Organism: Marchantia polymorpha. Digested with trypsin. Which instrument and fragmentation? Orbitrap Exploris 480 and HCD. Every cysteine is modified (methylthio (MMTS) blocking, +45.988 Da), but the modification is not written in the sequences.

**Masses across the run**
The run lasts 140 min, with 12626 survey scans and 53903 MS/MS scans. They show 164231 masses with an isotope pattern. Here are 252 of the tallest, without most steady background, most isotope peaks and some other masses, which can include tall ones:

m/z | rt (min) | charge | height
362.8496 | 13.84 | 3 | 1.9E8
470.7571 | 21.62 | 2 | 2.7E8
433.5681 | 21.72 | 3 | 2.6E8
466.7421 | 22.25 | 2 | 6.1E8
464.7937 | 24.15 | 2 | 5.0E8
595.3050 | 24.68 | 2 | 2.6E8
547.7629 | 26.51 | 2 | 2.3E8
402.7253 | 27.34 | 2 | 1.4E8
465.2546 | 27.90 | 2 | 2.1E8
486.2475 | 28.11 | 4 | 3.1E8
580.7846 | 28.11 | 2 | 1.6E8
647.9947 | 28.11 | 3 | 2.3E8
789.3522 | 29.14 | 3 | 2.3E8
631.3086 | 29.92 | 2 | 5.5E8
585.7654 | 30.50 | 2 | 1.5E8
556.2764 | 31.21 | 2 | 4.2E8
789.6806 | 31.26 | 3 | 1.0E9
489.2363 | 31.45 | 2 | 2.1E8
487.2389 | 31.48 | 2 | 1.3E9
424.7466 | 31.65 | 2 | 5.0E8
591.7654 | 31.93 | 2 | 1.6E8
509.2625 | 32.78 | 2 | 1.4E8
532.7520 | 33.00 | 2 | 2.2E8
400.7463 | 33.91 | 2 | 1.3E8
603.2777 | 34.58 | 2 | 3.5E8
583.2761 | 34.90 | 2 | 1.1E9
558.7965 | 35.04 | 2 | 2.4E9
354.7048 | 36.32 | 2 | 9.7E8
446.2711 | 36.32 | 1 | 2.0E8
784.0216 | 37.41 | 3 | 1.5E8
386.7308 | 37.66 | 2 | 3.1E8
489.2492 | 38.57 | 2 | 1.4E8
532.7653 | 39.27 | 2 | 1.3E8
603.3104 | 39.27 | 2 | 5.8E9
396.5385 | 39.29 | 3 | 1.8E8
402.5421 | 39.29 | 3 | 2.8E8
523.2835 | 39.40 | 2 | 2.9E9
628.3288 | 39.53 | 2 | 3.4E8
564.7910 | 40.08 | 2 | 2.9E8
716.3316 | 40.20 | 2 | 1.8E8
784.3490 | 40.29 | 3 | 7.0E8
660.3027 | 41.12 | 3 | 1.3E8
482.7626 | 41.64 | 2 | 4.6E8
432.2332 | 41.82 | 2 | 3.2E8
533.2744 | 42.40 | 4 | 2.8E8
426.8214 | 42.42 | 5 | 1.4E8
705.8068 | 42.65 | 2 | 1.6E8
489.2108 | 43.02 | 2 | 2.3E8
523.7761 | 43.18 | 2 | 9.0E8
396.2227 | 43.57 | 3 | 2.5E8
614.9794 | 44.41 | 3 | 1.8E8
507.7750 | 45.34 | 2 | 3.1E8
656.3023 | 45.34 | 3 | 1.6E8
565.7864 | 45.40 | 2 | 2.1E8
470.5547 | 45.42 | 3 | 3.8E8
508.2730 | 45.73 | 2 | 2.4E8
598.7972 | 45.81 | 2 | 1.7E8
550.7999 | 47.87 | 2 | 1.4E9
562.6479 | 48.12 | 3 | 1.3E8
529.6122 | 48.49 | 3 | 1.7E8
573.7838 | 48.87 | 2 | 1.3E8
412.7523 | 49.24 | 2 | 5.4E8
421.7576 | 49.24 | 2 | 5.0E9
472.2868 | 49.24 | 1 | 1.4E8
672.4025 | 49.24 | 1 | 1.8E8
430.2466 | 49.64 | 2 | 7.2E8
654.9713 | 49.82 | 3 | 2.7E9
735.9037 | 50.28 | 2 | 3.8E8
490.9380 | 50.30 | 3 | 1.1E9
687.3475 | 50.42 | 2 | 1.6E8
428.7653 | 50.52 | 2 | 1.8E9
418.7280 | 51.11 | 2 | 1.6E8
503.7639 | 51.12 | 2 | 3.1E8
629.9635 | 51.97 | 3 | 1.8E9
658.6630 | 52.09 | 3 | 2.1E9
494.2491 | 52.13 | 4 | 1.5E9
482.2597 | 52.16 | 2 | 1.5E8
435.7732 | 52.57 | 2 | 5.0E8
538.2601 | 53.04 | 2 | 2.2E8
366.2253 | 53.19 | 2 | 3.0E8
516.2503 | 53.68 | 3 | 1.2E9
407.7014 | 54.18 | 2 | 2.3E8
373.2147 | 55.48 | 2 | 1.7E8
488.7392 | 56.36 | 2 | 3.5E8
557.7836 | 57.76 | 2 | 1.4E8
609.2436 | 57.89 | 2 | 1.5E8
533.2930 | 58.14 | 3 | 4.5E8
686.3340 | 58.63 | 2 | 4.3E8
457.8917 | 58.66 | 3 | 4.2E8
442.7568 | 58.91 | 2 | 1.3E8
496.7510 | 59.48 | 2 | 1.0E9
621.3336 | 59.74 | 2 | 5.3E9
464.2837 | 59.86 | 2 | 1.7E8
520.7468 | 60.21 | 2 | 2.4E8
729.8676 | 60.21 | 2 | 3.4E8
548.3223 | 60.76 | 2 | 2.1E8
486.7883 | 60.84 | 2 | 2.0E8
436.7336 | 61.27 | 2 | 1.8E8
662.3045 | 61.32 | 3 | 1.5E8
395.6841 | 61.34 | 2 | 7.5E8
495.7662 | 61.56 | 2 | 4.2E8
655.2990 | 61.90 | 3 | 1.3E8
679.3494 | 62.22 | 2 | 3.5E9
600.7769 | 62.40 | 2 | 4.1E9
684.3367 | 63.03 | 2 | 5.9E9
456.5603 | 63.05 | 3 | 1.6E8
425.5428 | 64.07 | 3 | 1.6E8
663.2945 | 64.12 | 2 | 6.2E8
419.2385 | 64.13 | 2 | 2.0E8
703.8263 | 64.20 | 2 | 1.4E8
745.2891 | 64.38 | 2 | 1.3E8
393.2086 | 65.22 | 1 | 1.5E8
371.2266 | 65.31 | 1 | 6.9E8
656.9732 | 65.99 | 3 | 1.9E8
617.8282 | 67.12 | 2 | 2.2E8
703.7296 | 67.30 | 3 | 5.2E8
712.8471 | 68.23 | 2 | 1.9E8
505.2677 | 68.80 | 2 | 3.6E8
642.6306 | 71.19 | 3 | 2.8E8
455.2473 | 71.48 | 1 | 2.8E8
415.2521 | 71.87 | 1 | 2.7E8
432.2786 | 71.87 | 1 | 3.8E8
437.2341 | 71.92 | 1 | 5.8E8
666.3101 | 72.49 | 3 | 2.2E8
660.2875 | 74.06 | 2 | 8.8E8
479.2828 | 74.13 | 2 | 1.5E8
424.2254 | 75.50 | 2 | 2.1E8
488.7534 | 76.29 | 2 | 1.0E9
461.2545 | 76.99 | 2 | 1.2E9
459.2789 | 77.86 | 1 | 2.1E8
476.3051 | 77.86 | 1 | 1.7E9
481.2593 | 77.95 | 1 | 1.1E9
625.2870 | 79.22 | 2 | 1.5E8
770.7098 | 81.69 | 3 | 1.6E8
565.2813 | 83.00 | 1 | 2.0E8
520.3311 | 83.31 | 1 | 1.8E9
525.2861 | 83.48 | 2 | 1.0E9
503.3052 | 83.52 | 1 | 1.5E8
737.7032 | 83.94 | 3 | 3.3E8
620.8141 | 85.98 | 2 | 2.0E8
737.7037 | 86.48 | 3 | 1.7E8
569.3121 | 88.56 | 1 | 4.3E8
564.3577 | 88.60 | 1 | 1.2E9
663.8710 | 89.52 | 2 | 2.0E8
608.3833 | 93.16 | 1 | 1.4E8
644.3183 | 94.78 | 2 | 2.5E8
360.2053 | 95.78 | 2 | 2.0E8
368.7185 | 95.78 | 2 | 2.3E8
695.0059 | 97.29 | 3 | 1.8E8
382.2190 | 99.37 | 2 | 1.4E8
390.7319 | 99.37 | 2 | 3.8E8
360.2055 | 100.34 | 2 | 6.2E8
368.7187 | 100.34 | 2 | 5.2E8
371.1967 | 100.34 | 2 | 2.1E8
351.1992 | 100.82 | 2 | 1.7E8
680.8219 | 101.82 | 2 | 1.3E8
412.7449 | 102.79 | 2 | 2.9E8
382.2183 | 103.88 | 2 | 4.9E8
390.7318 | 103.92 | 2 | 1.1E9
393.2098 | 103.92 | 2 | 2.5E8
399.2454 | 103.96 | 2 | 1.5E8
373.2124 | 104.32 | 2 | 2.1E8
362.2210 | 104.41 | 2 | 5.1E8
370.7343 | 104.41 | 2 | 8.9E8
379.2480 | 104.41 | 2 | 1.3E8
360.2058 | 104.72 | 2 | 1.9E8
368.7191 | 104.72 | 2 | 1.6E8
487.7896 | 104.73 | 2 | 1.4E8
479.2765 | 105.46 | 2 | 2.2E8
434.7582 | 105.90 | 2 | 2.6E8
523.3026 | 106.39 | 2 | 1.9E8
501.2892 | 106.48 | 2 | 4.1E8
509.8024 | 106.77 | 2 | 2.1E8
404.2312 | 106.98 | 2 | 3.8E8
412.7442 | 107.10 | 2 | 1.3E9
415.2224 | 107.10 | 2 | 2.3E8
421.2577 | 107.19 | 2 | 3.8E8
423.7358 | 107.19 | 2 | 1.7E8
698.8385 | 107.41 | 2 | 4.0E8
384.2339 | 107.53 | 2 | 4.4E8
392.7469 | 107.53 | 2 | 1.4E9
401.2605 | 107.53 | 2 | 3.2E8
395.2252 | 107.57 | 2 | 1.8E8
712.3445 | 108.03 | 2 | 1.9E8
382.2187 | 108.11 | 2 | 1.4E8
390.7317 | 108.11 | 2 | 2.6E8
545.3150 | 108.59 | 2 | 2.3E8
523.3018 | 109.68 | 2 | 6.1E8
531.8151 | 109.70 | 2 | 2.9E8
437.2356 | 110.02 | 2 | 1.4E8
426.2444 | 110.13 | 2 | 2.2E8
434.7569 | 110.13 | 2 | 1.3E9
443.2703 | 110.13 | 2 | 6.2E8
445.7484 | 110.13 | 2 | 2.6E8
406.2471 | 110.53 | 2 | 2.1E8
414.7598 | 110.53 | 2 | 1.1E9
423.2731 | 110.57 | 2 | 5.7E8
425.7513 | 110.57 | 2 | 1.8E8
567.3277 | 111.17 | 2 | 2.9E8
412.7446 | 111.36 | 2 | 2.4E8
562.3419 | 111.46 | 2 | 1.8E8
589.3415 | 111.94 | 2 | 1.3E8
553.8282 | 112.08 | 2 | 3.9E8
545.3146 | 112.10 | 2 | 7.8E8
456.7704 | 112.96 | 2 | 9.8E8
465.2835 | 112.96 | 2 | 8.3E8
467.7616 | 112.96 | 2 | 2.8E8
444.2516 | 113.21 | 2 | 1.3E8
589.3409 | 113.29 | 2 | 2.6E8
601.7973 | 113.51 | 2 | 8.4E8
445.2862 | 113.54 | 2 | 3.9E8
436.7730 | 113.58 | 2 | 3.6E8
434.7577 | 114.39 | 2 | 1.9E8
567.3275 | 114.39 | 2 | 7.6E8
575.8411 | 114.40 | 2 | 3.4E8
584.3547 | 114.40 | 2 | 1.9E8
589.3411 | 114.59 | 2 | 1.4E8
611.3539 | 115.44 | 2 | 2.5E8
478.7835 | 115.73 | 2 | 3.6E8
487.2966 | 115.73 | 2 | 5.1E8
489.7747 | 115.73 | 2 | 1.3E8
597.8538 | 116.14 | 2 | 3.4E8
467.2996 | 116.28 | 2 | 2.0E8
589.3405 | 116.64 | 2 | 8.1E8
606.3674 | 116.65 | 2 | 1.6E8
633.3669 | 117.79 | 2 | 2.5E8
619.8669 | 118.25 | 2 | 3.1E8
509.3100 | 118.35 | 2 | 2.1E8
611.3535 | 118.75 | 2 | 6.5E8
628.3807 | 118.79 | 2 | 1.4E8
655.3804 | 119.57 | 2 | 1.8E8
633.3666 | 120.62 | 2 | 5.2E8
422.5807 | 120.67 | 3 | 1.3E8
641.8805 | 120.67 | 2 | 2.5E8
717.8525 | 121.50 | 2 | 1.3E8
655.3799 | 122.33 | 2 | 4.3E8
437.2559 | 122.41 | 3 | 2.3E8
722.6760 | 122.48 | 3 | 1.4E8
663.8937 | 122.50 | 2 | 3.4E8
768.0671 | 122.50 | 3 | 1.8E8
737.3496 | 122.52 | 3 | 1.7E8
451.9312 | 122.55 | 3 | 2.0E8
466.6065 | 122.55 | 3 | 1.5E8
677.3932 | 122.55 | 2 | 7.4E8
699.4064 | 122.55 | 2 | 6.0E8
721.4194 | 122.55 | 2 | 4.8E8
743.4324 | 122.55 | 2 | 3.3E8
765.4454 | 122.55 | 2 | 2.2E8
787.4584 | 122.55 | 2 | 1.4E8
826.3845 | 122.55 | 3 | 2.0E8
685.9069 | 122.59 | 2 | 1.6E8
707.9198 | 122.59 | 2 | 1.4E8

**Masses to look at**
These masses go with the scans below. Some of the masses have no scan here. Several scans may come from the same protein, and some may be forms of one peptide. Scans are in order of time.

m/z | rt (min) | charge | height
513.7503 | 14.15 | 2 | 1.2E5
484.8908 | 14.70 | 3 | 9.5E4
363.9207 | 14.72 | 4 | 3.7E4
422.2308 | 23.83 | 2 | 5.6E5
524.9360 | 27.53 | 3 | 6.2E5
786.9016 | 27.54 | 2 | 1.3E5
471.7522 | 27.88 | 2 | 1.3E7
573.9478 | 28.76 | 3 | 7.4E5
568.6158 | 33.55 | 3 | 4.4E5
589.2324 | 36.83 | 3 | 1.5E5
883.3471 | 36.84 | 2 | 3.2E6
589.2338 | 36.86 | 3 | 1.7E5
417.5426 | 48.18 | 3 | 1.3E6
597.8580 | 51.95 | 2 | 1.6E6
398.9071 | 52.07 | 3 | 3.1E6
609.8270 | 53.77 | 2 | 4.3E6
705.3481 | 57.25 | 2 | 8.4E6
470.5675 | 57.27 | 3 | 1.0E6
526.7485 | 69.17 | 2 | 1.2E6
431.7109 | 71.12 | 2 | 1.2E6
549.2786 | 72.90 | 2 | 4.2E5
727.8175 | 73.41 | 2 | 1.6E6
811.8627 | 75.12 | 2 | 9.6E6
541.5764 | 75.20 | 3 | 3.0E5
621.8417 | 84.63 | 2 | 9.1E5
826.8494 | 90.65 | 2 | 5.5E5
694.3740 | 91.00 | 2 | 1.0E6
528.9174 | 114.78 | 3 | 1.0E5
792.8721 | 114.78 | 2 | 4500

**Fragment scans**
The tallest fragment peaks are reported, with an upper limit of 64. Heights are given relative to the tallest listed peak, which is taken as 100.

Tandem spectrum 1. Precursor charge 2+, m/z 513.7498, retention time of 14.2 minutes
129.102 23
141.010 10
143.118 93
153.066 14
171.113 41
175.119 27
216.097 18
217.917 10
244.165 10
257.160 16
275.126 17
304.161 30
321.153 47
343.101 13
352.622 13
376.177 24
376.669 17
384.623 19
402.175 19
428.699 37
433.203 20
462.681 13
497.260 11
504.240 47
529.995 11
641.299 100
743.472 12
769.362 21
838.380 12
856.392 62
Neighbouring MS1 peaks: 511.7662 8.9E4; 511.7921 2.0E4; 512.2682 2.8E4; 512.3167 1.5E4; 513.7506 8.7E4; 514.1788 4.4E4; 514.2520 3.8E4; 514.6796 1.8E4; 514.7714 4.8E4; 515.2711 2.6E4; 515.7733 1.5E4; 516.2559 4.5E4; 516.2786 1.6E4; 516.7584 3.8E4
Likeliest peptide: GLSQHAEER
Match confidence: secure, 99%
From: Importin N-terminal domain-containing protein (AXG93_2018s1160, A0A176WD03)
Fragment annotation: 175.12 (y1), 304.16 (y2), 433.20 (y3), 504.24 (y4), 641.30 (y5), 321.15 (y5^2), 769.36 (y6), 856.39 (y7), 428.70 (y7^2), 171.11 (b2), 376.18 (y6-H2O^2), 376.67 (y6-NH3^2), 838.38 (y7-H2O), 143.12 (a2), 216.10 (internal SQ)

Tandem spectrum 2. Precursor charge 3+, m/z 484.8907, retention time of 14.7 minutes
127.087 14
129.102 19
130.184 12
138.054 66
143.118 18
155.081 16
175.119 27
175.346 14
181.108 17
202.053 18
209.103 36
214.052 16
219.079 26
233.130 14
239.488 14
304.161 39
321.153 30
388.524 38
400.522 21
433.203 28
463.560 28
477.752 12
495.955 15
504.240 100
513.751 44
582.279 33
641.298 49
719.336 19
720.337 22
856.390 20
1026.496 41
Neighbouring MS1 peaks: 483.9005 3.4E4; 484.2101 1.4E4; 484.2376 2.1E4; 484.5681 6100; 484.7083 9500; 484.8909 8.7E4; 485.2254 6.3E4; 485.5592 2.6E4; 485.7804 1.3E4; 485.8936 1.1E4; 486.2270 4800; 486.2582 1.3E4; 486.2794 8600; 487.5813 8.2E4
Against scan 1, this peptide measures about 426.17 Da heavier. The peaks in common include that scan's y1, y2, y3, y4, y5, y5^2 and y7.
Likeliest peptide: AM(+15.99)AHGLSQHAEER
Match confidence: secure, 99%
From: Importin N-terminal domain-containing protein (AXG93_2018s1160, A0A176WD03)
Fragment annotation: 175.12 (y1), 304.16 (y2), 433.20 (y3), 504.24 (y4), 641.30 (y5), 321.15 (y5^2), 856.39 (y7), 1026.50 (y9), 513.75 (y9^2), 582.28 (y10^2), 388.52 (y10^3), 219.08 (b2), 155.08 (b2-CH4SO), 463.56 (parent-CH4SO^3), 181.11 (internal AH-CO), 209.10 (internal AH)

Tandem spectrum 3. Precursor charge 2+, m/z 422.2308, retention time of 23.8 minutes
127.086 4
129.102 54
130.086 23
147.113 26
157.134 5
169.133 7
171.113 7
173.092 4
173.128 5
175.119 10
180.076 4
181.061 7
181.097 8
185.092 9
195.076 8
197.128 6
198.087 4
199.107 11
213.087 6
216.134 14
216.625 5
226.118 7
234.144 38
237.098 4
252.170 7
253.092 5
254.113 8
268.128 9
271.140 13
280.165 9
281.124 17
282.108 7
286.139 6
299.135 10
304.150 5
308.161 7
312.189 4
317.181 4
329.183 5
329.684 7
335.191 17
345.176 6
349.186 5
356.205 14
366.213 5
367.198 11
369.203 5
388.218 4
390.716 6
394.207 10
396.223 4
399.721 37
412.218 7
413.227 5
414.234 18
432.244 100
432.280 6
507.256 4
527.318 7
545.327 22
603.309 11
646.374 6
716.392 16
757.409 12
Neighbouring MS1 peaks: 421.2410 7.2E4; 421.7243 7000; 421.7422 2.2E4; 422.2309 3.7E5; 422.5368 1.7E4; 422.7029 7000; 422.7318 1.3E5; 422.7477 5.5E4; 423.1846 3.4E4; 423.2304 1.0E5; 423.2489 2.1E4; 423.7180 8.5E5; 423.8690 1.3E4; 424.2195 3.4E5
Likeliest peptide: NT(-18.01)TLPTSK
Match confidence: probable, 90%
From: Uncharacterized protein (AXG93_1409s1230, A0A176WKT2)
Fragment annotation: 147.11 (y1), 234.14 (y2), 335.19 (y3), 432.24 (y4), 216.63 (y4^2), 545.33 (y5), 646.37 (y6), 198.09 (b2), 299.14 (b3), 412.22 (b4), 129.10 (y1-H2O), 130.09 (y1-NH3), 216.13 (y2-H2O), 317.18 (y3-H2O), 414.23 (y4-H2O), 527.32 (y5-H2O), 356.21 (y7-H2O^2), 180.08 (b2-H2O), 181.06 (b2-NH3), 281.12 (b3-H2O), 282.11 (b3-NH3), 394.21 (b4-H2O), 271.14 (a3), 413.23 (parent-H2O^2), 171.11 (internal PT-CO), 181.10 (internal PT-H2O), 185.09 (internal T(-18.01)T), 199.11 (internal PT), 268.13 (internal PTS-H2O), 286.14 (internal PTS), 312.19 (internal TLP)

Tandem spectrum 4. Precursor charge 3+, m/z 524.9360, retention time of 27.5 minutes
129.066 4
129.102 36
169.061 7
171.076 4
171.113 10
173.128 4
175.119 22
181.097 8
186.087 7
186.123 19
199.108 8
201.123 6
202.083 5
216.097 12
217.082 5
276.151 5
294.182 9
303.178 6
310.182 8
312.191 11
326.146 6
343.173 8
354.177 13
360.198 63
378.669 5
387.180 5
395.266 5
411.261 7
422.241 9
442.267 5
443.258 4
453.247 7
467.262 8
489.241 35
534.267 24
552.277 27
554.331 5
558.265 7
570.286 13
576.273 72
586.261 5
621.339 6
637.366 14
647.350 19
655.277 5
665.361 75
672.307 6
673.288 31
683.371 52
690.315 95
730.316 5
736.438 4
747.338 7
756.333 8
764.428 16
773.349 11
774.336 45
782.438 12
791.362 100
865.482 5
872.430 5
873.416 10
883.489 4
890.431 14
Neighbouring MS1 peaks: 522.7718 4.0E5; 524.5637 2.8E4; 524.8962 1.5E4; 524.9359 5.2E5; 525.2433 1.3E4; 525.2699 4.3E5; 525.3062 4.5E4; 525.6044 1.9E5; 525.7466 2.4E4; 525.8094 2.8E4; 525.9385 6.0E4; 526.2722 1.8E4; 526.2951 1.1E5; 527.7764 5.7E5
Likeliest peptide: EGGKPTIVTNSEGQR
Match confidence: secure, 99%
From: Uncharacterized protein (AXG93_1409s1230, A0A176WKT2)
Fragment annotation: 175.12 (y1), 303.18 (y2), 360.20 (y3), 489.24 (y4), 576.27 (y5), 690.32 (y6), 791.36 (y7), 890.43 (y8), 665.36 (y12^2), 570.29 (b6), 683.37 (b7), 782.44 (b8), 883.49 (b9), 343.17 (y3-NH3), 558.27 (y5-H2O), 672.31 (y6-H2O), 673.29 (y6-NH3), 773.35 (y7-H2O), 774.34 (y7-NH3), 387.18 (y7-H2O^2), 169.06 (b2-H2O), 354.18 (b4-H2O), 552.28 (b6-H2O), 764.43 (b8-H2O), 865.48 (b9-H2O), 534.27 (b11-NH3^2), 216.10 (a3), 171.11 (internal PT-CO), 173.13 (internal VT-CO), 181.10 (internal PT-H2O), 186.09 (internal GQ), 186.12 (internal GK), 199.11 (internal PT), 201.12 (internal VT), 202.08 (internal NS), 217.08 (internal SE), 294.18 (internal PTI-H2O), 312.19 (internal PTI), 411.26 (internal PTIV)

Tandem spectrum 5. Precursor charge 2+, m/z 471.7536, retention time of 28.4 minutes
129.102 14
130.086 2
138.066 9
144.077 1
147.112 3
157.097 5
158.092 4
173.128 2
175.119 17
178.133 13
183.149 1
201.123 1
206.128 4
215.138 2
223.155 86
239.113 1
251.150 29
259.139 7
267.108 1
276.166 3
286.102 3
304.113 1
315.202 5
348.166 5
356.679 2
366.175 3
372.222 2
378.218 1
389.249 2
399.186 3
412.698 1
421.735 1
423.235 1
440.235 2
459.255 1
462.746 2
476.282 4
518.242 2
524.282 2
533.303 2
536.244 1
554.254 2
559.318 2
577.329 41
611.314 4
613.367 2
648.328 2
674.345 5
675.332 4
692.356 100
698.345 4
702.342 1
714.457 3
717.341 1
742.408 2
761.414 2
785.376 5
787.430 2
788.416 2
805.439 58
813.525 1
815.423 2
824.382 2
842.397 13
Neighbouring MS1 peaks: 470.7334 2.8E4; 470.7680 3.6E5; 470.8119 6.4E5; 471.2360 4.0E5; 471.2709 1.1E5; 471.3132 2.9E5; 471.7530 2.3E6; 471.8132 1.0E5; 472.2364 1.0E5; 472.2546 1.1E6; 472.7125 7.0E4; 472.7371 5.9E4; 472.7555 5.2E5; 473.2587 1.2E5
Likeliest peptide: HIDTSLTR
Match confidence: secure, 99%
From: Uncharacterized protein (AXG93_1409s1230, A0A176WKT2)
Fragment annotation: 175.12 (y1), 276.17 (y2), 389.25 (y3), 476.28 (y4), 577.33 (y5), 692.36 (y6), 805.44 (y7), 251.15 (b2), 366.18 (b3), 554.25 (b5), 158.09 (y1-NH3), 259.14 (y2-NH3), 372.22 (y3-NH3), 459.26 (y4-NH3), 559.32 (y5-H2O), 674.35 (y6-H2O), 675.33 (y6-NH3), 787.43 (y7-H2O), 788.42 (y7-NH3), 348.17 (b3-H2O), 536.24 (b5-H2O), 223.16 (a2), 462.75 (parent-H2O^2), 173.13 (internal SL-CO), 201.12 (internal SL), 215.14 (internal LT), 286.10 (internal DTS-H2O), 304.11 (internal DTS)

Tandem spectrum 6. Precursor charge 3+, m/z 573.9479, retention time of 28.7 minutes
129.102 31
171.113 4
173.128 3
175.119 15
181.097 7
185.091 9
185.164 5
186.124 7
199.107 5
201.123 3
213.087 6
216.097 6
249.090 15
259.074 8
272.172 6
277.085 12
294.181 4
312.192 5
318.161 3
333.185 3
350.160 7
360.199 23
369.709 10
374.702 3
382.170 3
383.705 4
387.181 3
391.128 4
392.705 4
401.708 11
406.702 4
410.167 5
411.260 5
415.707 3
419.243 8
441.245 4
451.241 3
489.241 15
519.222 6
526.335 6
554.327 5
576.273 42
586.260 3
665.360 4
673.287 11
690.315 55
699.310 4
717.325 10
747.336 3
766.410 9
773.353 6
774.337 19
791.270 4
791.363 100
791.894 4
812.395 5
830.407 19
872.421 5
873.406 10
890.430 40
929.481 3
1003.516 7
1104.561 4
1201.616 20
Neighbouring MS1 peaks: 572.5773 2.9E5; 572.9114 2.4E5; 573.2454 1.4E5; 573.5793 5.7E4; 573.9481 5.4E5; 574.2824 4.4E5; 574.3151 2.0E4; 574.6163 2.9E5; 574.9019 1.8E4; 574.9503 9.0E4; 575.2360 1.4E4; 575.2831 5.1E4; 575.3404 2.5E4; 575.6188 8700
Compared with scan 4, this peptide measures about 147.04 Da heavier. Shared peaks include that scan's y1, y3, y4, y5, y6, y7, y8 and y12^2. Shifted by that mass: scan 4's b6 to 717.33 (b7 here), b7 to 830.41 (b8 here), b8 to 929.48 (b9 here).
Likeliest peptide: M(+15.99)EGGKPTIVTNSEGQR
Match confidence: secure, 99%
From: Uncharacterized protein (AXG93_1409s1230, A0A176WKT2)
Fragment annotation: 175.12 (y1), 360.20 (y3), 489.24 (y4), 576.27 (y5), 690.32 (y6), 791.36 (y7), 890.43 (y8), 1003.52 (y9), 1104.56 (y10), 1201.62 (y11), 665.36 (y12^2), 277.09 (b2), 391.13 (b4), 519.22 (b5), 717.33 (b7), 830.41 (b8), 415.71 (b8^2), 929.48 (b9), 673.29 (y6-NH3), 774.34 (y7-NH3), 387.18 (y7-H2O^2), 872.42 (y8-H2O), 873.41 (y8-NH3), 213.09 (b2-CH4SO), 259.07 (b2-H2O), 699.31 (b7-H2O), 350.16 (b7-H2O^2), 766.41 (b8-CH4SO), 812.40 (b8-H2O), 406.70 (b8-H2O^2), 249.09 (a2), 171.11 (internal PT-CO), 173.13 (internal VT-CO), 181.10 (internal PT-H2O), 186.12 (internal GK), 199.11 (internal PT), 201.12 (internal VT), 216.10 (internal TN), 294.18 (internal PTI-H2O), 312.19 (internal PTI), 411.26 (internal PTIV)

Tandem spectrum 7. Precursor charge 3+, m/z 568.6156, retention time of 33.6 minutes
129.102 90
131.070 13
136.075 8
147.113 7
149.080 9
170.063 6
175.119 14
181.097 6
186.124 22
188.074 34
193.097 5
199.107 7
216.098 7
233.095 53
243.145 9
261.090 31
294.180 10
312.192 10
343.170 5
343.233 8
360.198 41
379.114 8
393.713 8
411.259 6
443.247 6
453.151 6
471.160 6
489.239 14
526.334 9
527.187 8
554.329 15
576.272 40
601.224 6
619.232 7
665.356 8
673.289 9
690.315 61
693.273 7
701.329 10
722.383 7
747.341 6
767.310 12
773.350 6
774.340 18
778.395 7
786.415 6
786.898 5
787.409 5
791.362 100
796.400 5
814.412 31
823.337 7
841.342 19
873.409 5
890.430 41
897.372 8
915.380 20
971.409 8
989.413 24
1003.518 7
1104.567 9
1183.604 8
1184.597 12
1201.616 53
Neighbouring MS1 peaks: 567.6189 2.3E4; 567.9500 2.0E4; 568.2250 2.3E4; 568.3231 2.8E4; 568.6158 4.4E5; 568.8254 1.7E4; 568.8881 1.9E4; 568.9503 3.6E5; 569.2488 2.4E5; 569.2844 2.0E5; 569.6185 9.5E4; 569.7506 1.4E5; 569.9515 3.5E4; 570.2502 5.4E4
Against scan 6, the neutral mass is about 16.00 Da lighter. Shared peaks include that scan's y5, y6, y7, y8, y9, y10, y11 and y12^2. Shifted by that mass: scan 6's b2 to 261.09, b7 to 701.33, b8 to 814.41.
Likeliest peptide: MEGGKPTIVTNSEGQR
Match confidence: secure, 99%
From: Uncharacterized protein (AXG93_1409s1230, A0A176WKT2)
Fragment annotation: 175.12 (y1), 360.20 (y3), 489.24 (y4), 576.27 (y5), 690.32 (y6), 791.36 (y7), 890.43 (y8), 1003.52 (y9), 1104.57 (y10), 1201.62 (y11), 665.36 (y12^2), 722.38 (y14^2), 786.90 (y15^2), 261.09 (b2), 701.33 (b7), 814.41 (b8), 343.17 (y3-NH3), 673.29 (y6-NH3), 773.35 (y7-H2O), 774.34 (y7-NH3), 873.41 (y8-NH3), 1183.60 (y11-H2O), 1184.60 (y11-NH3), 778.40 (y15-NH3^2), 796.40 (b8-H2O), 233.10 (a2), 786.42 (a8), 181.10 (internal PT-H2O), 186.12 (internal GK), 199.11 (internal PT), 216.10 (internal TN), 243.15 (internal GGK), 294.18 (internal PTI-H2O), 312.19 (internal PTI), 411.26 (internal PTIV)

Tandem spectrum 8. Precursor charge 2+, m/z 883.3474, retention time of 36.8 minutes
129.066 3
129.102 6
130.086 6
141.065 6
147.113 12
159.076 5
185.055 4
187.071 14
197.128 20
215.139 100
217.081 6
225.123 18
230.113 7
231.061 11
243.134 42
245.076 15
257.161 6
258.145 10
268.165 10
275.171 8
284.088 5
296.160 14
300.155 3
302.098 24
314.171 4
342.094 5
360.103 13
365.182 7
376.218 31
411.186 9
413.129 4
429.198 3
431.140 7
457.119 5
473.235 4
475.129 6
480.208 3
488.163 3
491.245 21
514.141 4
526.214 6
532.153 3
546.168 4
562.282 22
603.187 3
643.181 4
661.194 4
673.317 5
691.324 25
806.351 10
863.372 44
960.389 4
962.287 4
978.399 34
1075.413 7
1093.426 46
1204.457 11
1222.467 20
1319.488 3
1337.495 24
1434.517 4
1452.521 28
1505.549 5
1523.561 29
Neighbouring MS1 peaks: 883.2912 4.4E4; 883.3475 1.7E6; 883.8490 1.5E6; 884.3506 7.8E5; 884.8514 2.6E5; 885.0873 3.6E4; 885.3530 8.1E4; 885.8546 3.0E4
Likeliest peptide: ELADDEDDGDEADTQK
Match confidence: secure, 99%
From: Importin N-terminal domain-containing protein (AXG93_2018s1160, A0A176WD03)
Fragment annotation: 147.11 (y1), 275.17 (y2), 376.22 (y3), 491.25 (y4), 562.28 (y5), 691.32 (y6), 806.35 (y7), 863.37 (y8), 978.40 (y9), 1093.43 (y10), 1222.47 (y11), 1337.50 (y12), 1452.52 (y13), 1523.56 (y14), 243.13 (b2), 314.17 (b3), 429.20 (b4), 129.10 (y1-H2O), 130.09 (y1-NH3), 257.16 (y2-H2O), 258.15 (y2-NH3), 473.24 (y4-H2O), 673.32 (y6-H2O), 960.39 (y9-H2O), 1075.41 (y10-H2O), 1204.46 (y11-H2O), 1319.49 (y12-H2O), 1434.52 (y13-H2O), 1505.55 (y14-H2O), 225.12 (b2-H2O), 296.16 (b3-H2O), 411.19 (b4-H2O), 526.21 (b5-H2O), 215.14 (a2), 159.08 (internal AD-CO), 187.07 (internal AD), 217.08 (internal DT), 230.11 (internal TQ), 231.06 (internal DD), 245.08 (internal DE), 300.16 (internal LAD), 302.10 (internal ADD), 342.09 (internal DDE-H2O), 360.10 (internal DDE), 431.14 (internal ADDE), 475.13 (internal DDED)

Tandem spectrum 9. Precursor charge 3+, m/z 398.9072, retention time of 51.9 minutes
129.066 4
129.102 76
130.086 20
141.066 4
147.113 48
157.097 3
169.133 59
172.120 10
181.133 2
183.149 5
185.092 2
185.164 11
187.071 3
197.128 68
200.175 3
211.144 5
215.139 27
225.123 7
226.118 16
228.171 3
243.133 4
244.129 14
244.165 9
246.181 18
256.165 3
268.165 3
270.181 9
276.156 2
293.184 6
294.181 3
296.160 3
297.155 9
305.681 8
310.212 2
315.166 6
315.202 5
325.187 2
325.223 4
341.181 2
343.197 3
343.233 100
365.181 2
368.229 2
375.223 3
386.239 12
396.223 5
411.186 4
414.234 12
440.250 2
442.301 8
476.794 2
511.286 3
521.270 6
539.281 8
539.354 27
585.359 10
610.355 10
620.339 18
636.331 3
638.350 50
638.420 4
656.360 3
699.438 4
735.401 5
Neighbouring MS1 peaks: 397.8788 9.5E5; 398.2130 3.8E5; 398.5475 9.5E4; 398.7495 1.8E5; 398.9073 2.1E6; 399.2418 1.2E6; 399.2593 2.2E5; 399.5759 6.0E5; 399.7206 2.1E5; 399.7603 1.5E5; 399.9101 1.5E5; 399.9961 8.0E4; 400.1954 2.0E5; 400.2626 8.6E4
Likeliest peptide: ELADKVPVPVK
Match confidence: secure, 99%
From: Uncharacterized protein (AXG93_1409s1230, A0A176WKT2)
Fragment annotation: 147.11 (y1), 246.18 (y2), 343.23 (y3), 172.12 (y3^2), 442.30 (y4), 539.35 (y5), 270.18 (y5^2), 638.42 (y6), 476.79 (y9^2), 243.13 (b2), 656.36 (b6), 129.10 (y1-H2O), 130.09 (y1-NH3), 228.17 (y2-H2O), 325.22 (y3-H2O), 225.12 (b2-H2O), 296.16 (b3-H2O), 411.19 (b4-H2O), 539.28 (b5-H2O), 638.35 (b6-H2O), 735.40 (b7-H2O), 215.14 (a2), 169.13 (internal VP-CO), 187.07 (internal AD), 197.13 (internal VP), 244.13 (internal DK), 294.18 (internal PVP), 315.17 (internal ADK), 343.20 (internal DKV), 414.23 (internal ADKV), 440.25 (internal DKVP)

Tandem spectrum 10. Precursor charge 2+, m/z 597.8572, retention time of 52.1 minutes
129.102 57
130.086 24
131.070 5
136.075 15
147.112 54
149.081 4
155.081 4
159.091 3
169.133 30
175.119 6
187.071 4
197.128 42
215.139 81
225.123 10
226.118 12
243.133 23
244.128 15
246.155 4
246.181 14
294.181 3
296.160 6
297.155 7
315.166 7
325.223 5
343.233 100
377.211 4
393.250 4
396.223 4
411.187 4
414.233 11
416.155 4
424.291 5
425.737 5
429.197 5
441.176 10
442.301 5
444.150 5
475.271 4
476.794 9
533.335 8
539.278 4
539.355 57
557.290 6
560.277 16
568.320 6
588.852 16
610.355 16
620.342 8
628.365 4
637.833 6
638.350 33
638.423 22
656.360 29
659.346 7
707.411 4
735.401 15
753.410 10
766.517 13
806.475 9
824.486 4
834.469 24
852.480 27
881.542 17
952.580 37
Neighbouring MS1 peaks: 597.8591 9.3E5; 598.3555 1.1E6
Same neutral mass as scan 9, at another charge and at about the same time. Shared peaks include scan 9's b6, y1, y2, y3, y4, y5, y6 and y9^2.
Likeliest peptide: ELADKVPVPVK
Match confidence: secure, 99%
From: Uncharacterized protein (AXG93_1409s1230, A0A176WKT2)
Fragment annotation: 147.11 (y1), 246.18 (y2), 343.23 (y3), 442.30 (y4), 539.36 (y5), 638.42 (y6), 766.52 (y7), 881.54 (y8), 952.58 (y9), 476.79 (y9^2), 533.34 (y10^2), 243.13 (b2), 429.20 (b4), 557.29 (b5), 656.36 (b6), 753.41 (b7), 377.21 (b7^2), 852.48 (b8), 475.27 (b9^2), 129.10 (y1-H2O), 130.09 (y1-NH3), 325.22 (y3-H2O), 424.29 (y4-H2O), 225.12 (b2-H2O), 296.16 (b3-H2O), 411.19 (b4-H2O), 539.28 (b5-H2O), 638.35 (b6-H2O), 735.40 (b7-H2O), 834.47 (b8-H2O), 215.14 (a2), 628.37 (a6), 824.49 (a8), 588.85 (parent-H2O^2), 169.13 (internal VP-CO), 187.07 (internal AD), 197.13 (internal VP), 244.13 (internal DK), 294.18 (internal PVP), 315.17 (internal ADK), 393.25 (internal VPVP), 414.23 (internal ADKV)

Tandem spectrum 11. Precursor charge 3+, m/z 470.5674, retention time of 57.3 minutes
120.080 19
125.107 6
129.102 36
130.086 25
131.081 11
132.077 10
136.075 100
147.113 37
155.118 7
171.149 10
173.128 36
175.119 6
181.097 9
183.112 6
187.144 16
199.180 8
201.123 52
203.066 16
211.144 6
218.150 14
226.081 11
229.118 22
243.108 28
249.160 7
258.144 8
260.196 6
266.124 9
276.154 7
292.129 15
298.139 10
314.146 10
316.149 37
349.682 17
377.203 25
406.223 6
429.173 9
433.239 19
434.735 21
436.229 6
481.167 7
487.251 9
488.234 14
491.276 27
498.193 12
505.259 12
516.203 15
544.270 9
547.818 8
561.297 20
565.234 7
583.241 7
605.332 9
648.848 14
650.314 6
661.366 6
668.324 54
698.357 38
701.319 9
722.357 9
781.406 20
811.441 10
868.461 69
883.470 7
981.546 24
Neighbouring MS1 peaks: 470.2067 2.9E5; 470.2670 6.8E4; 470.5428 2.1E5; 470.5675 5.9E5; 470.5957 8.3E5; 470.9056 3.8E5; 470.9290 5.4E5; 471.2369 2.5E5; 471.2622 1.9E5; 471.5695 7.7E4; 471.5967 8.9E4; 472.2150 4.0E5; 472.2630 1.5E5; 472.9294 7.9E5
Likeliest peptide: NQADSIIYQTEK
Match confidence: secure, 99%
From: Uncharacterized protein (AXG93_1409s1230, A0A176WKT2)
Fragment annotation: 147.11 (y1), 276.15 (y2), 377.20 (y3), 505.26 (y4), 668.32 (y5), 781.41 (y6), 243.11 (b2), 314.15 (b3), 429.17 (b4), 516.20 (b5), 129.10 (y1-H2O), 130.09 (y1-NH3), 258.14 (y2-H2O), 487.25 (y4-H2O), 488.23 (y4-NH3), 650.31 (y5-H2O), 226.08 (b2-NH3), 498.19 (b5-H2O), 298.14 (internal DSI-H2O), 316.15 (internal DSI), 136.08 (Y immonium)

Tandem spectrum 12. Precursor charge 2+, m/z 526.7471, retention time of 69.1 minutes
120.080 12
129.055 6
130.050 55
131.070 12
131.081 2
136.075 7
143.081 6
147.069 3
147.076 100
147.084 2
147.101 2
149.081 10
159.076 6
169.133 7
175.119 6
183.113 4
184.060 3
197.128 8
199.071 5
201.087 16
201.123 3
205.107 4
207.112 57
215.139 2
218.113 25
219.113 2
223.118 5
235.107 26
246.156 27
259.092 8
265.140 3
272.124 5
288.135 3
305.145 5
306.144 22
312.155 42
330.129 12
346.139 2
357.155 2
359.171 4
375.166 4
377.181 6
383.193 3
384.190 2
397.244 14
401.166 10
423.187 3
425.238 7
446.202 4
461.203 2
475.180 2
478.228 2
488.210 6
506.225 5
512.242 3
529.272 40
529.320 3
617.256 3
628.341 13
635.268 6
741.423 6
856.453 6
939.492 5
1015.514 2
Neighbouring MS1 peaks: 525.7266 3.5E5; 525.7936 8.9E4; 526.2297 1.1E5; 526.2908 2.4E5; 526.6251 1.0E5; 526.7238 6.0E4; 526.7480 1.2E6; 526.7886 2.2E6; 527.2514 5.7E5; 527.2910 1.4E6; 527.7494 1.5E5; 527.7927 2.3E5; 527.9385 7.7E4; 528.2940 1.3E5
Likeliest peptide: SFAAEEISAQ
Match confidence: secure, 99%
From: Uncharacterized protein (AXG93_1409s1230, A0A176WKT2)
Fragment annotation: 147.08 (y1), 218.11 (y2), 305.15 (y3), 235.11 (b2), 306.14 (b3), 377.18 (b4), 506.23 (b5), 635.27 (b6), 130.05 (y1-NH3), 201.09 (y2-NH3), 288.14 (b3-H2O), 359.17 (b4-H2O), 488.21 (b5-H2O), 617.26 (b6-H2O), 207.11 (a2), 478.23 (a5), 131.08 (internal SA-CO), 143.08 (internal AA), 159.08 (internal SA), 183.11 (internal IS-H2O), 201.12 (internal IS), 219.11 (internal FA), 259.09 (internal EE), 272.12 (internal AAE), 330.13 (internal AEE), 401.17 (internal AAEE), 120.08 (F immonium)

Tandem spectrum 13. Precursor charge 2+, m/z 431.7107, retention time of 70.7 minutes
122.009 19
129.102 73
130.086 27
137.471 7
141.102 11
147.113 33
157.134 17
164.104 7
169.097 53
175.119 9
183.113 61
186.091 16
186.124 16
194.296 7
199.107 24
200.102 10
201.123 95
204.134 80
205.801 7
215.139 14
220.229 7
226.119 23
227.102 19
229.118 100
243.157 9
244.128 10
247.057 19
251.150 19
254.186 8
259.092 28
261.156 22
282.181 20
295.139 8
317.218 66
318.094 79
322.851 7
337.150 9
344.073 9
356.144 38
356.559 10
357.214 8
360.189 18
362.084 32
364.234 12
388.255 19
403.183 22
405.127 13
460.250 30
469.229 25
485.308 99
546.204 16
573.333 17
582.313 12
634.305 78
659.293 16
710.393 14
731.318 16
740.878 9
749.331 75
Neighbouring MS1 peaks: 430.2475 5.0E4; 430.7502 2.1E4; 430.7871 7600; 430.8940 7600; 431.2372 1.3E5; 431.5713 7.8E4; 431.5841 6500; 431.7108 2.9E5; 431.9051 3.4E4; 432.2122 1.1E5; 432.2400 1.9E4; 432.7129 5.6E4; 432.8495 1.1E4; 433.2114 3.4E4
Likeliest peptide: LDCPAIGK
Match confidence: secure, 99%
From: Uncharacterized protein (AXG93_1409s1230, A0A176WKT2)
Fragment annotation: 147.11 (y1), 204.13 (y2), 317.22 (y3), 388.26 (y4), 485.31 (y5), 243.16 (y5^2), 634.31 (y6), 749.33 (y7), 229.12 (b2), 546.20 (b5), 659.29 (b6), 129.10 (y1-H2O), 130.09 (y1-NH3), 186.12 (y2-H2O), 731.32 (y7-H2O), 201.12 (a2), 141.10 (internal PA-CO), 169.10 (internal PA), 247.06 (internal CP), 282.18 (internal PAI), 318.09 (internal CPA), 362.08 (internal DCP)

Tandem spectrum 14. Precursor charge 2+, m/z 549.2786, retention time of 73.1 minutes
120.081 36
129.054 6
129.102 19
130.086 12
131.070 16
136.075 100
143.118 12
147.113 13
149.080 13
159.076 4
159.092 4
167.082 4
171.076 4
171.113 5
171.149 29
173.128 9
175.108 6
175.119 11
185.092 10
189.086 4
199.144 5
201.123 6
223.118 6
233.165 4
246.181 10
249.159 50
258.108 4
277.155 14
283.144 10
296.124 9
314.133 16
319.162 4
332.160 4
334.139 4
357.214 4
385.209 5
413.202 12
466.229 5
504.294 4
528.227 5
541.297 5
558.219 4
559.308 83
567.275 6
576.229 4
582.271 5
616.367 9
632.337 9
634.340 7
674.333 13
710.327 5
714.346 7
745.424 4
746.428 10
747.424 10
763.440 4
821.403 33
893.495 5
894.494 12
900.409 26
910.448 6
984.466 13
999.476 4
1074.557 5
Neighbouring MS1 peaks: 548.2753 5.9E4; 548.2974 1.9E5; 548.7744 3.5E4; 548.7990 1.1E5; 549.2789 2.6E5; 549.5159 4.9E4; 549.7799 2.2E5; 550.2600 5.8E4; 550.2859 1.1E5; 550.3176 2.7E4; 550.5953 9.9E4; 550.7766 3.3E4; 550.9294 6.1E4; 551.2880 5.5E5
Likeliest peptide: IYFDPSEVK
Match confidence: secure, 99%
From: ATP-dependent 6-phosphofructokinase (PFK, A0A176VE92)
Fragment annotation: 147.11 (y1), 246.18 (y2), 559.31 (y5), 674.33 (y6), 821.40 (y7), 984.47 (y8), 277.16 (b2), 129.10 (y1-H2O), 130.09 (y1-NH3), 357.21 (y3-H2O), 223.12 (y4-NH3^2), 541.30 (y5-H2O), 249.16 (a2), 167.08 (internal PS-H2O), 185.09 (internal PS), 296.12 (internal PSE-H2O), 314.13 (internal PSE), 413.20 (internal PSEV), 120.08 (F immonium), 136.08 (Y immonium)
Probable second peptide in the scan: VVGEFTFGDK [z=2] - 199.14 (b2), 319.16 (y3), 385.21 (b4), 466.23 (y4), 567.28 (y5), 714.35 (y6), 900.41 (y8), 999.48 (y9)

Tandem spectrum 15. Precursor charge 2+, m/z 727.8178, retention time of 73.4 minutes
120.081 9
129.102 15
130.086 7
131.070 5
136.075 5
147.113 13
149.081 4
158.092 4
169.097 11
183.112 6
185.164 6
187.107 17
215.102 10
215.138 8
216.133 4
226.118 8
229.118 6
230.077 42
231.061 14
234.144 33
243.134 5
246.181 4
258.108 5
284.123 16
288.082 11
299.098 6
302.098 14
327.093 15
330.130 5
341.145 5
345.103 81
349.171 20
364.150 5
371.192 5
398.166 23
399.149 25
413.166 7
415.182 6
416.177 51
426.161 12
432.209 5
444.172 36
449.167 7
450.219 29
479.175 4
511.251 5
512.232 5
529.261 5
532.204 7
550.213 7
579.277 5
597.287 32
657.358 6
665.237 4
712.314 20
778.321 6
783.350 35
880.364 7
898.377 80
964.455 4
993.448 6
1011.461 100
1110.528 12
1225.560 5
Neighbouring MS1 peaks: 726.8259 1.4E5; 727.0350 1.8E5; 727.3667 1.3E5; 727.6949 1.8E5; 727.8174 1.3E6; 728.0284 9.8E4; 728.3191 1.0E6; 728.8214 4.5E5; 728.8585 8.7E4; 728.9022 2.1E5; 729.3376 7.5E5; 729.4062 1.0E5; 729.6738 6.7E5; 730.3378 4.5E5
Likeliest peptide: GGDDVIDADFTDSK
Match confidence: secure, 99%
From: Uncharacterized protein (AXG93_1409s1230, A0A176WKT2)
Fragment annotation: 147.11 (y1), 234.14 (y2), 349.17 (y3), 450.22 (y4), 597.29 (y5), 712.31 (y6), 783.35 (y7), 898.38 (y8), 1011.46 (y9), 1110.53 (y10), 1225.56 (y11), 230.08 (b3), 345.10 (b4), 444.17 (b5), 129.10 (y1-H2O), 130.09 (y1-NH3), 216.13 (y2-H2O), 432.21 (y4-H2O), 579.28 (y5-H2O), 880.36 (y8-H2O), 993.45 (y9-H2O), 327.09 (b4-H2O), 426.16 (b5-H2O), 416.18 (a5), 187.11 (internal DV-CO), 215.10 (internal DV), 229.12 (internal ID), 231.06 (internal DD), 288.08 (internal GDD), 302.10 (internal DAD), 330.13 (internal DDV), 364.15 (internal DFT), 415.18 (internal IDAD), 449.17 (internal DADF), 479.18 (internal DFTD), 120.08 (F immonium)

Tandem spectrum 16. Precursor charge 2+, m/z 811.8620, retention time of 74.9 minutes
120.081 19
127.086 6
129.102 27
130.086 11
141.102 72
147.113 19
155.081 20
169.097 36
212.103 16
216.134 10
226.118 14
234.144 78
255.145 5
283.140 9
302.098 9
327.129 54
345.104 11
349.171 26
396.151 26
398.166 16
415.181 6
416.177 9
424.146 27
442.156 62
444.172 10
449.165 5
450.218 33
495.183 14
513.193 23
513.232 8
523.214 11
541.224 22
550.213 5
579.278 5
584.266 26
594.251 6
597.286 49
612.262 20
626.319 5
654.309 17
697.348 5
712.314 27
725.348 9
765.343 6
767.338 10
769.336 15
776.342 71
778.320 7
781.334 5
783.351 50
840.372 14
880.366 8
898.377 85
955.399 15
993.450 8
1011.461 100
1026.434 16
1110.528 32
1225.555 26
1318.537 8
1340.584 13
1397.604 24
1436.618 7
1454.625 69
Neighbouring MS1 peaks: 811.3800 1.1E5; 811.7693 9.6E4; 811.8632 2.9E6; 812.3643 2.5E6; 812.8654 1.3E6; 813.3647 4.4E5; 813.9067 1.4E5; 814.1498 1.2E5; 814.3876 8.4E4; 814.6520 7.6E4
Compared with scan 15, this peptide measures about 168.09 Da heavier. The peaks in common include that scan's y4, y5, y6, y7, y8, y9, y10 and y11. Shifted by that mass: scan 15's b3 to 398.17 (b5 here), b4 to 513.19 (b6 here), b5 to 612.26 (b7 here).
Likeliest peptide: APGGDDVIDADFTDSK
Match confidence: secure, 99%
From: Uncharacterized protein (AXG93_1409s1230, A0A176WKT2)
Fragment annotation: 147.11 (y1), 234.14 (y2), 349.17 (y3), 450.22 (y4), 597.29 (y5), 712.31 (y6), 783.35 (y7), 898.38 (y8), 1011.46 (y9), 1110.53 (y10), 1225.56 (y11), 1340.58 (y12), 1397.60 (y13), 1454.63 (y14), 776.34 (y15^2), 169.10 (b2), 226.12 (b3), 283.14 (b4), 398.17 (b5), 513.19 (b6), 612.26 (b7), 725.35 (b8), 840.37 (b9), 1026.43 (b11), 129.10 (y1-H2O), 130.09 (y1-NH3), 216.13 (y2-H2O), 579.28 (y5-H2O), 765.34 (y7-H2O), 880.37 (y8-H2O), 993.45 (y9-H2O), 1436.62 (y14-H2O), 767.34 (y15-H2O^2), 495.18 (b6-H2O), 594.25 (b7-H2O), 141.10 (a2), 255.15 (a4), 584.27 (a7), 697.35 (a8), 127.09 (internal PG-CO), 155.08 (internal PG), 212.10 (internal PGG), 302.10 (internal DAD), 327.13 (internal PGGD), 345.10 (internal GGDD), 415.18 (internal IDAD), 442.16 (internal PGGDD), 449.17 (internal DADF), 541.22 (internal PGGDDV), 120.08 (F immonium)

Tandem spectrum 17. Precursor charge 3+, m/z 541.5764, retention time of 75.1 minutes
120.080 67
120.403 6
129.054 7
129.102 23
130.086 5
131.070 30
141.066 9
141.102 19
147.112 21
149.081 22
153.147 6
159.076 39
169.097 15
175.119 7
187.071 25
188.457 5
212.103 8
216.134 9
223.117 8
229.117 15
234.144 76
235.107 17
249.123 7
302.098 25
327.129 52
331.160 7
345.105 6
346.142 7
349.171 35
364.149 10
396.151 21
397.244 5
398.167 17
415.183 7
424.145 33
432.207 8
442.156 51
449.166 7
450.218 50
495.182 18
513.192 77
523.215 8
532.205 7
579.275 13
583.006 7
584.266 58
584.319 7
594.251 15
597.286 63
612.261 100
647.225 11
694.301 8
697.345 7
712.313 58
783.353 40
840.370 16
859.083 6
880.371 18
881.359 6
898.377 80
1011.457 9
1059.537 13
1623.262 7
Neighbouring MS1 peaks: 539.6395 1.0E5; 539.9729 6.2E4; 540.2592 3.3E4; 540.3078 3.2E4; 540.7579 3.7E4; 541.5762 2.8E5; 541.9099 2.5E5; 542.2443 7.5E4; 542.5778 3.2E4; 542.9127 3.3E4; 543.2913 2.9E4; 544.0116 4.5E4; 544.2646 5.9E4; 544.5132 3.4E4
The same neutral mass as scan 16, at another charge and at about the same time. Recurring here: that scan's y2, y3, y4, y5, y6, y7, y8 and y9.
Likeliest peptide: APGGDDVIDADFTDSK
Match confidence: secure, 99%
From: Uncharacterized protein (AXG93_1409s1230, A0A176WKT2)
Fragment annotation: 147.11 (y1), 234.14 (y2), 349.17 (y3), 450.22 (y4), 597.29 (y5), 712.31 (y6), 783.35 (y7), 898.38 (y8), 1011.46 (y9), 169.10 (b2), 398.17 (b5), 513.19 (b6), 612.26 (b7), 840.37 (b9), 129.10 (y1-H2O), 130.09 (y1-NH3), 216.13 (y2-H2O), 331.16 (y3-H2O), 432.21 (y4-H2O), 579.28 (y5-H2O), 694.30 (y6-H2O), 880.37 (y8-H2O), 881.36 (y8-NH3), 495.18 (b6-H2O), 594.25 (b7-H2O), 141.10 (a2), 584.27 (a7), 159.08 (internal DA-CO), 187.07 (internal DA), 212.10 (internal PGG), 229.12 (internal ID), 249.12 (internal FT), 302.10 (internal DAD), 327.13 (internal PGGD), 345.11 (internal GGDD), 346.14 (internal DFT-H2O), 364.15 (internal DFT), 415.18 (internal IDAD), 442.16 (internal PGGDD), 449.17 (internal DADF), 120.08 (F immonium)

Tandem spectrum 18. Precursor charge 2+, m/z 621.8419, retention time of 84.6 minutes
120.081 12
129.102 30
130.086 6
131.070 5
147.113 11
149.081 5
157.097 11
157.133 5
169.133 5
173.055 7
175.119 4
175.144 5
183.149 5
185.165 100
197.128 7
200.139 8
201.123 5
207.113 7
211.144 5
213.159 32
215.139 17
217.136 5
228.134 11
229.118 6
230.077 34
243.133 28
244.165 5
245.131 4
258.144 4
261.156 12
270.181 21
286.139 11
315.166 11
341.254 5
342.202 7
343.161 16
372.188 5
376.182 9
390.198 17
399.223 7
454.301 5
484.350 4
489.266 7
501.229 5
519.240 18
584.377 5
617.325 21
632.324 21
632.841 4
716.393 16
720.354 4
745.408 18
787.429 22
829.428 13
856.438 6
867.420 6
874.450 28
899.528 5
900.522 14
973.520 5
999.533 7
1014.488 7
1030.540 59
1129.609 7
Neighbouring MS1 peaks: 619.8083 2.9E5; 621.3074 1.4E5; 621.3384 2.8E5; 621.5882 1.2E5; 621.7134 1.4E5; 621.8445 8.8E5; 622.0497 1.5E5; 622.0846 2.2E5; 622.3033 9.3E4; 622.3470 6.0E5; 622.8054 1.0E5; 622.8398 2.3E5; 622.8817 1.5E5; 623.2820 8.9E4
Likeliest peptide: DGGLLAVGALNDK
Match confidence: probable, 90%
From: Importin N-terminal domain-containing protein (AXG93_2018s1160, A0A176WD03)
Fragment annotation: 147.11 (y1), 376.18 (y3), 489.27 (y4), 617.33 (y6), 716.39 (y7), 787.43 (y8), 900.52 (y9), 173.06 (b2), 230.08 (b3), 343.16 (b4), 129.10 (y1-H2O), 130.09 (y1-NH3), 315.17 (a4)

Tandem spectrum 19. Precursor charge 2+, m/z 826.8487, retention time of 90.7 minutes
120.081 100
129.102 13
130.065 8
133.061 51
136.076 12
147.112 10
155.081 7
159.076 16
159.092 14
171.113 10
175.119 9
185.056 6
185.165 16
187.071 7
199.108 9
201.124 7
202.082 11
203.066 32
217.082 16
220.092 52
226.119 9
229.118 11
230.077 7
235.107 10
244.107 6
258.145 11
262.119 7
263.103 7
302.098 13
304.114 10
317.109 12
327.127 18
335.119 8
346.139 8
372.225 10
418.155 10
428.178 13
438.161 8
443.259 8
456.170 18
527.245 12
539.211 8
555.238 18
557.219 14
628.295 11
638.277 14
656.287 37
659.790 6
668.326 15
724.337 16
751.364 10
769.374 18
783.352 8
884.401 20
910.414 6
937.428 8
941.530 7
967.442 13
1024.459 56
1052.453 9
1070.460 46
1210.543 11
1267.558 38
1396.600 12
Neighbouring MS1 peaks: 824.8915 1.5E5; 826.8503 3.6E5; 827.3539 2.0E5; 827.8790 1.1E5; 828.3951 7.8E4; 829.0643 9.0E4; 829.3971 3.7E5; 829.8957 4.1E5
Likeliest peptide: TPGGDEVIDADFTDSN
Match confidence: secure, 99%
From: a variant or close relative of Uncharacterized protein (AXG93_1409s1230, A0A176WKT2)
Fragment annotation: 133.06 (y1), 220.09 (y2), 335.12 (y3), 199.11 (b2), 428.18 (b5), 557.22 (b6), 656.29 (b7), 769.37 (b8), 884.40 (b9), 1070.46 (b11), 202.08 (y2-H2O), 203.07 (y2-NH3), 317.11 (y3-H2O), 418.16 (y4-H2O), 539.21 (b6-H2O), 638.28 (b7-H2O), 751.36 (b8-H2O), 937.43 (b10-H2O), 1052.45 (b11-H2O), 171.11 (a2), 628.30 (a7), 155.08 (internal PG), 159.08 (internal DA-CO), 187.07 (internal DA), 201.12 (internal EV-CO), 217.08 (internal TD), 229.12 (internal EV), 230.08 (internal GGD), 235.11 (internal DF-CO), 263.10 (internal DF), 302.10 (internal GDE), 304.11 (internal TDS), 327.13 (internal PGGD), 456.17 (internal PGGDE), 555.24 (internal PGGDEV), 120.08 (F immonium)

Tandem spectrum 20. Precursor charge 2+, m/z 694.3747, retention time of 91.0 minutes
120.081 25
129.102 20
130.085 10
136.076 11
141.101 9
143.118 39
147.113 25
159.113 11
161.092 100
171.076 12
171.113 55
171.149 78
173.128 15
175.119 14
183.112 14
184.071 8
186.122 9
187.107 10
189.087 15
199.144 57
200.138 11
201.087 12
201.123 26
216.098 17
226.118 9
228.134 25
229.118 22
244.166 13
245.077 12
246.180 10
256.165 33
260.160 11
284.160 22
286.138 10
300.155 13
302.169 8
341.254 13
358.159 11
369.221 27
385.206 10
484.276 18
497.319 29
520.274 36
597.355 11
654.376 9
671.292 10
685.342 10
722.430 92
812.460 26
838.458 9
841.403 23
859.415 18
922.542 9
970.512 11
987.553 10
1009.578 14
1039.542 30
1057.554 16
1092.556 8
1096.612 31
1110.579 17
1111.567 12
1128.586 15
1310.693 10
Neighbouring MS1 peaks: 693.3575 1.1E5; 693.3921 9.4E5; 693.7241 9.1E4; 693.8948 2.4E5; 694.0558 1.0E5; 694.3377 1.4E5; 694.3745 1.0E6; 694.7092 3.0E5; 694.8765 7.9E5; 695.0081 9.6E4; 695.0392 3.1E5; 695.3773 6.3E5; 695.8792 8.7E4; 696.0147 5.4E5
Likeliest peptide: VVGIDLGTTNSAVAA
Match confidence: secure, 99%
From: Uncharacterized protein (AXG93_1409s1230, A0A176WKT2)
Fragment annotation: 161.09 (y2), 260.16 (y3), 199.14 (b2), 256.17 (b3), 484.28 (b5), 597.36 (b6), 654.38 (b7), 970.51 (b10), 1057.55 (b11), 1128.59 (b12), 838.46 (b9-H2O), 1039.54 (b11-H2O), 1110.58 (b12-H2O), 1111.57 (b12-NH3), 171.15 (a2), 286.14 (internal GID), 385.21 (internal VGID)

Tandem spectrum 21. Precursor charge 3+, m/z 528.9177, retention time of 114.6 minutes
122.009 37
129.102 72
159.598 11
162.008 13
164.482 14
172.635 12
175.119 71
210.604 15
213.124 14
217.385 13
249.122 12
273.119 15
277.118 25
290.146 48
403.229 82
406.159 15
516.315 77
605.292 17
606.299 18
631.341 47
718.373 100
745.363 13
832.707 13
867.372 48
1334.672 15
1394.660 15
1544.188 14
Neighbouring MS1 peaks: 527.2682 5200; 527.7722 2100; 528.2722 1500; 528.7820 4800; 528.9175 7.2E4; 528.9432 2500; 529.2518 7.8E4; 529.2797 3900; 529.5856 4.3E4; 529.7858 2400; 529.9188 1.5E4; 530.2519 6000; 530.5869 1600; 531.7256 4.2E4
Likeliest peptide: AKFEELCSDLLDR
Match confidence: probable, 95%
From: Uncharacterized protein (AXG93_1409s1230, A0A176WKT2)
Fragment annotation: 175.12 (y1), 290.15 (y2), 403.23 (y3), 516.32 (y4), 631.34 (y5), 605.29 (b5), 718.37 (b6), 867.37 (b7), 273.12 (y2-NH3), 249.12 (internal FE-CO), 277.12 (internal FE), 406.16 (internal FEE)

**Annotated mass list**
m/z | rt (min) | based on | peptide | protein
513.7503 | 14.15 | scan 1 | GLSQHAEER | Importin N-terminal domain-containing protein (A0A176WD03)
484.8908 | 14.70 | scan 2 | AM(+15.99)AHGLSQHAEER | Importin N-terminal domain-containing protein (A0A176WD03)
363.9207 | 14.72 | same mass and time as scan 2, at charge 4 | AM(+15.99)AHGLSQHAEER | Importin N-terminal domain-containing protein (A0A176WD03)
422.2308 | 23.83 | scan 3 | NT(-18.01)TLPTSK | Uncharacterized protein (A0A176WKT2)
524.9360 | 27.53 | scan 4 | EGGKPTIVTNSEGQR | Uncharacterized protein (A0A176WKT2)
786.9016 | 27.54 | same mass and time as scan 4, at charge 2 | EGGKPTIVTNSEGQR | Uncharacterized protein (A0A176WKT2)
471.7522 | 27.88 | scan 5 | HIDTSLTR | Uncharacterized protein (A0A176WKT2)
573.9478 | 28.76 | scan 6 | M(+15.99)EGGKPTIVTNSEGQR | Uncharacterized protein (A0A176WKT2)
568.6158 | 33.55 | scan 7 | MEGGKPTIVTNSEGQR | Uncharacterized protein (A0A176WKT2)
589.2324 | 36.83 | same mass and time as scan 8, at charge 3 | ELADDEDDGDEADTQK | Importin N-terminal domain-containing protein (A0A176WD03)
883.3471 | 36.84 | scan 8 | ELADDEDDGDEADTQK | Importin N-terminal domain-containing protein (A0A176WD03)
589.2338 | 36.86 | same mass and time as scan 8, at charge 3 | ELADDEDDGDEADTQK | Importin N-terminal domain-containing protein (A0A176WD03)
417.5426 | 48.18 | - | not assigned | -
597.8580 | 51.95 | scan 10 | ELADKVPVPVK | Uncharacterized protein (A0A176WKT2)
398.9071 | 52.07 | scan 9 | ELADKVPVPVK | Uncharacterized protein (A0A176WKT2)
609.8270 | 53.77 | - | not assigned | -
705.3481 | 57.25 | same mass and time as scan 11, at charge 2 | NQADSIIYQTEK | Uncharacterized protein (A0A176WKT2)
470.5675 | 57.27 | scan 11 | NQADSIIYQTEK | Uncharacterized protein (A0A176WKT2)
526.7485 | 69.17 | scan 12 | SFAAEEISAQ | Uncharacterized protein (A0A176WKT2)
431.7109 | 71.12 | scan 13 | LDCPAIGK | Uncharacterized protein (A0A176WKT2)
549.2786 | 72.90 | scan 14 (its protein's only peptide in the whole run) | IYFDPSEVK | PFK (rests on one peptide)
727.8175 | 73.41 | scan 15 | GGDDVIDADFTDSK | Uncharacterized protein (A0A176WKT2)
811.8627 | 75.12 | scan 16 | APGGDDVIDADFTDSK | Uncharacterized protein (A0A176WKT2)
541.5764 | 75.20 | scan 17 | APGGDDVIDADFTDSK | Uncharacterized protein (A0A176WKT2)
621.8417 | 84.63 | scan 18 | DGGLLAVGALNDK | Importin N-terminal domain-containing protein (A0A176WD03)
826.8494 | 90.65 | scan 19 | TPGGDEVIDADFTDSN | a variant or close relative of Uncharacterized protein (A0A176WKT2)
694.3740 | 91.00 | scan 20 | VVGIDLGTTNSAVAA | Uncharacterized protein (A0A176WKT2)
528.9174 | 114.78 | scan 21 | AKFEELCSDLLDR | Uncharacterized protein (A0A176WKT2)
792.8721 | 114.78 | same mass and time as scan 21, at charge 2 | AKFEELCSDLLDR | Uncharacterized protein (A0A176WKT2)

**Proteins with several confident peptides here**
- Scans 1, 2, 8 and 18: 4 peptides of Importin N-terminal domain-containing protein (AXG93_2018s1160, A0A176WD03). These scans cover residues 697-709, 1180-1195 and 1286-1298 of its 1319 residues.
- Scans 3, 4, 5, 6, 7, 9, 10, 11, 12, 13, 15, 16, 17, 19, 20 and 21: 13 peptides of Uncharacterized protein (AXG93_1409s1230, A0A176WKT2) or of its close relatives.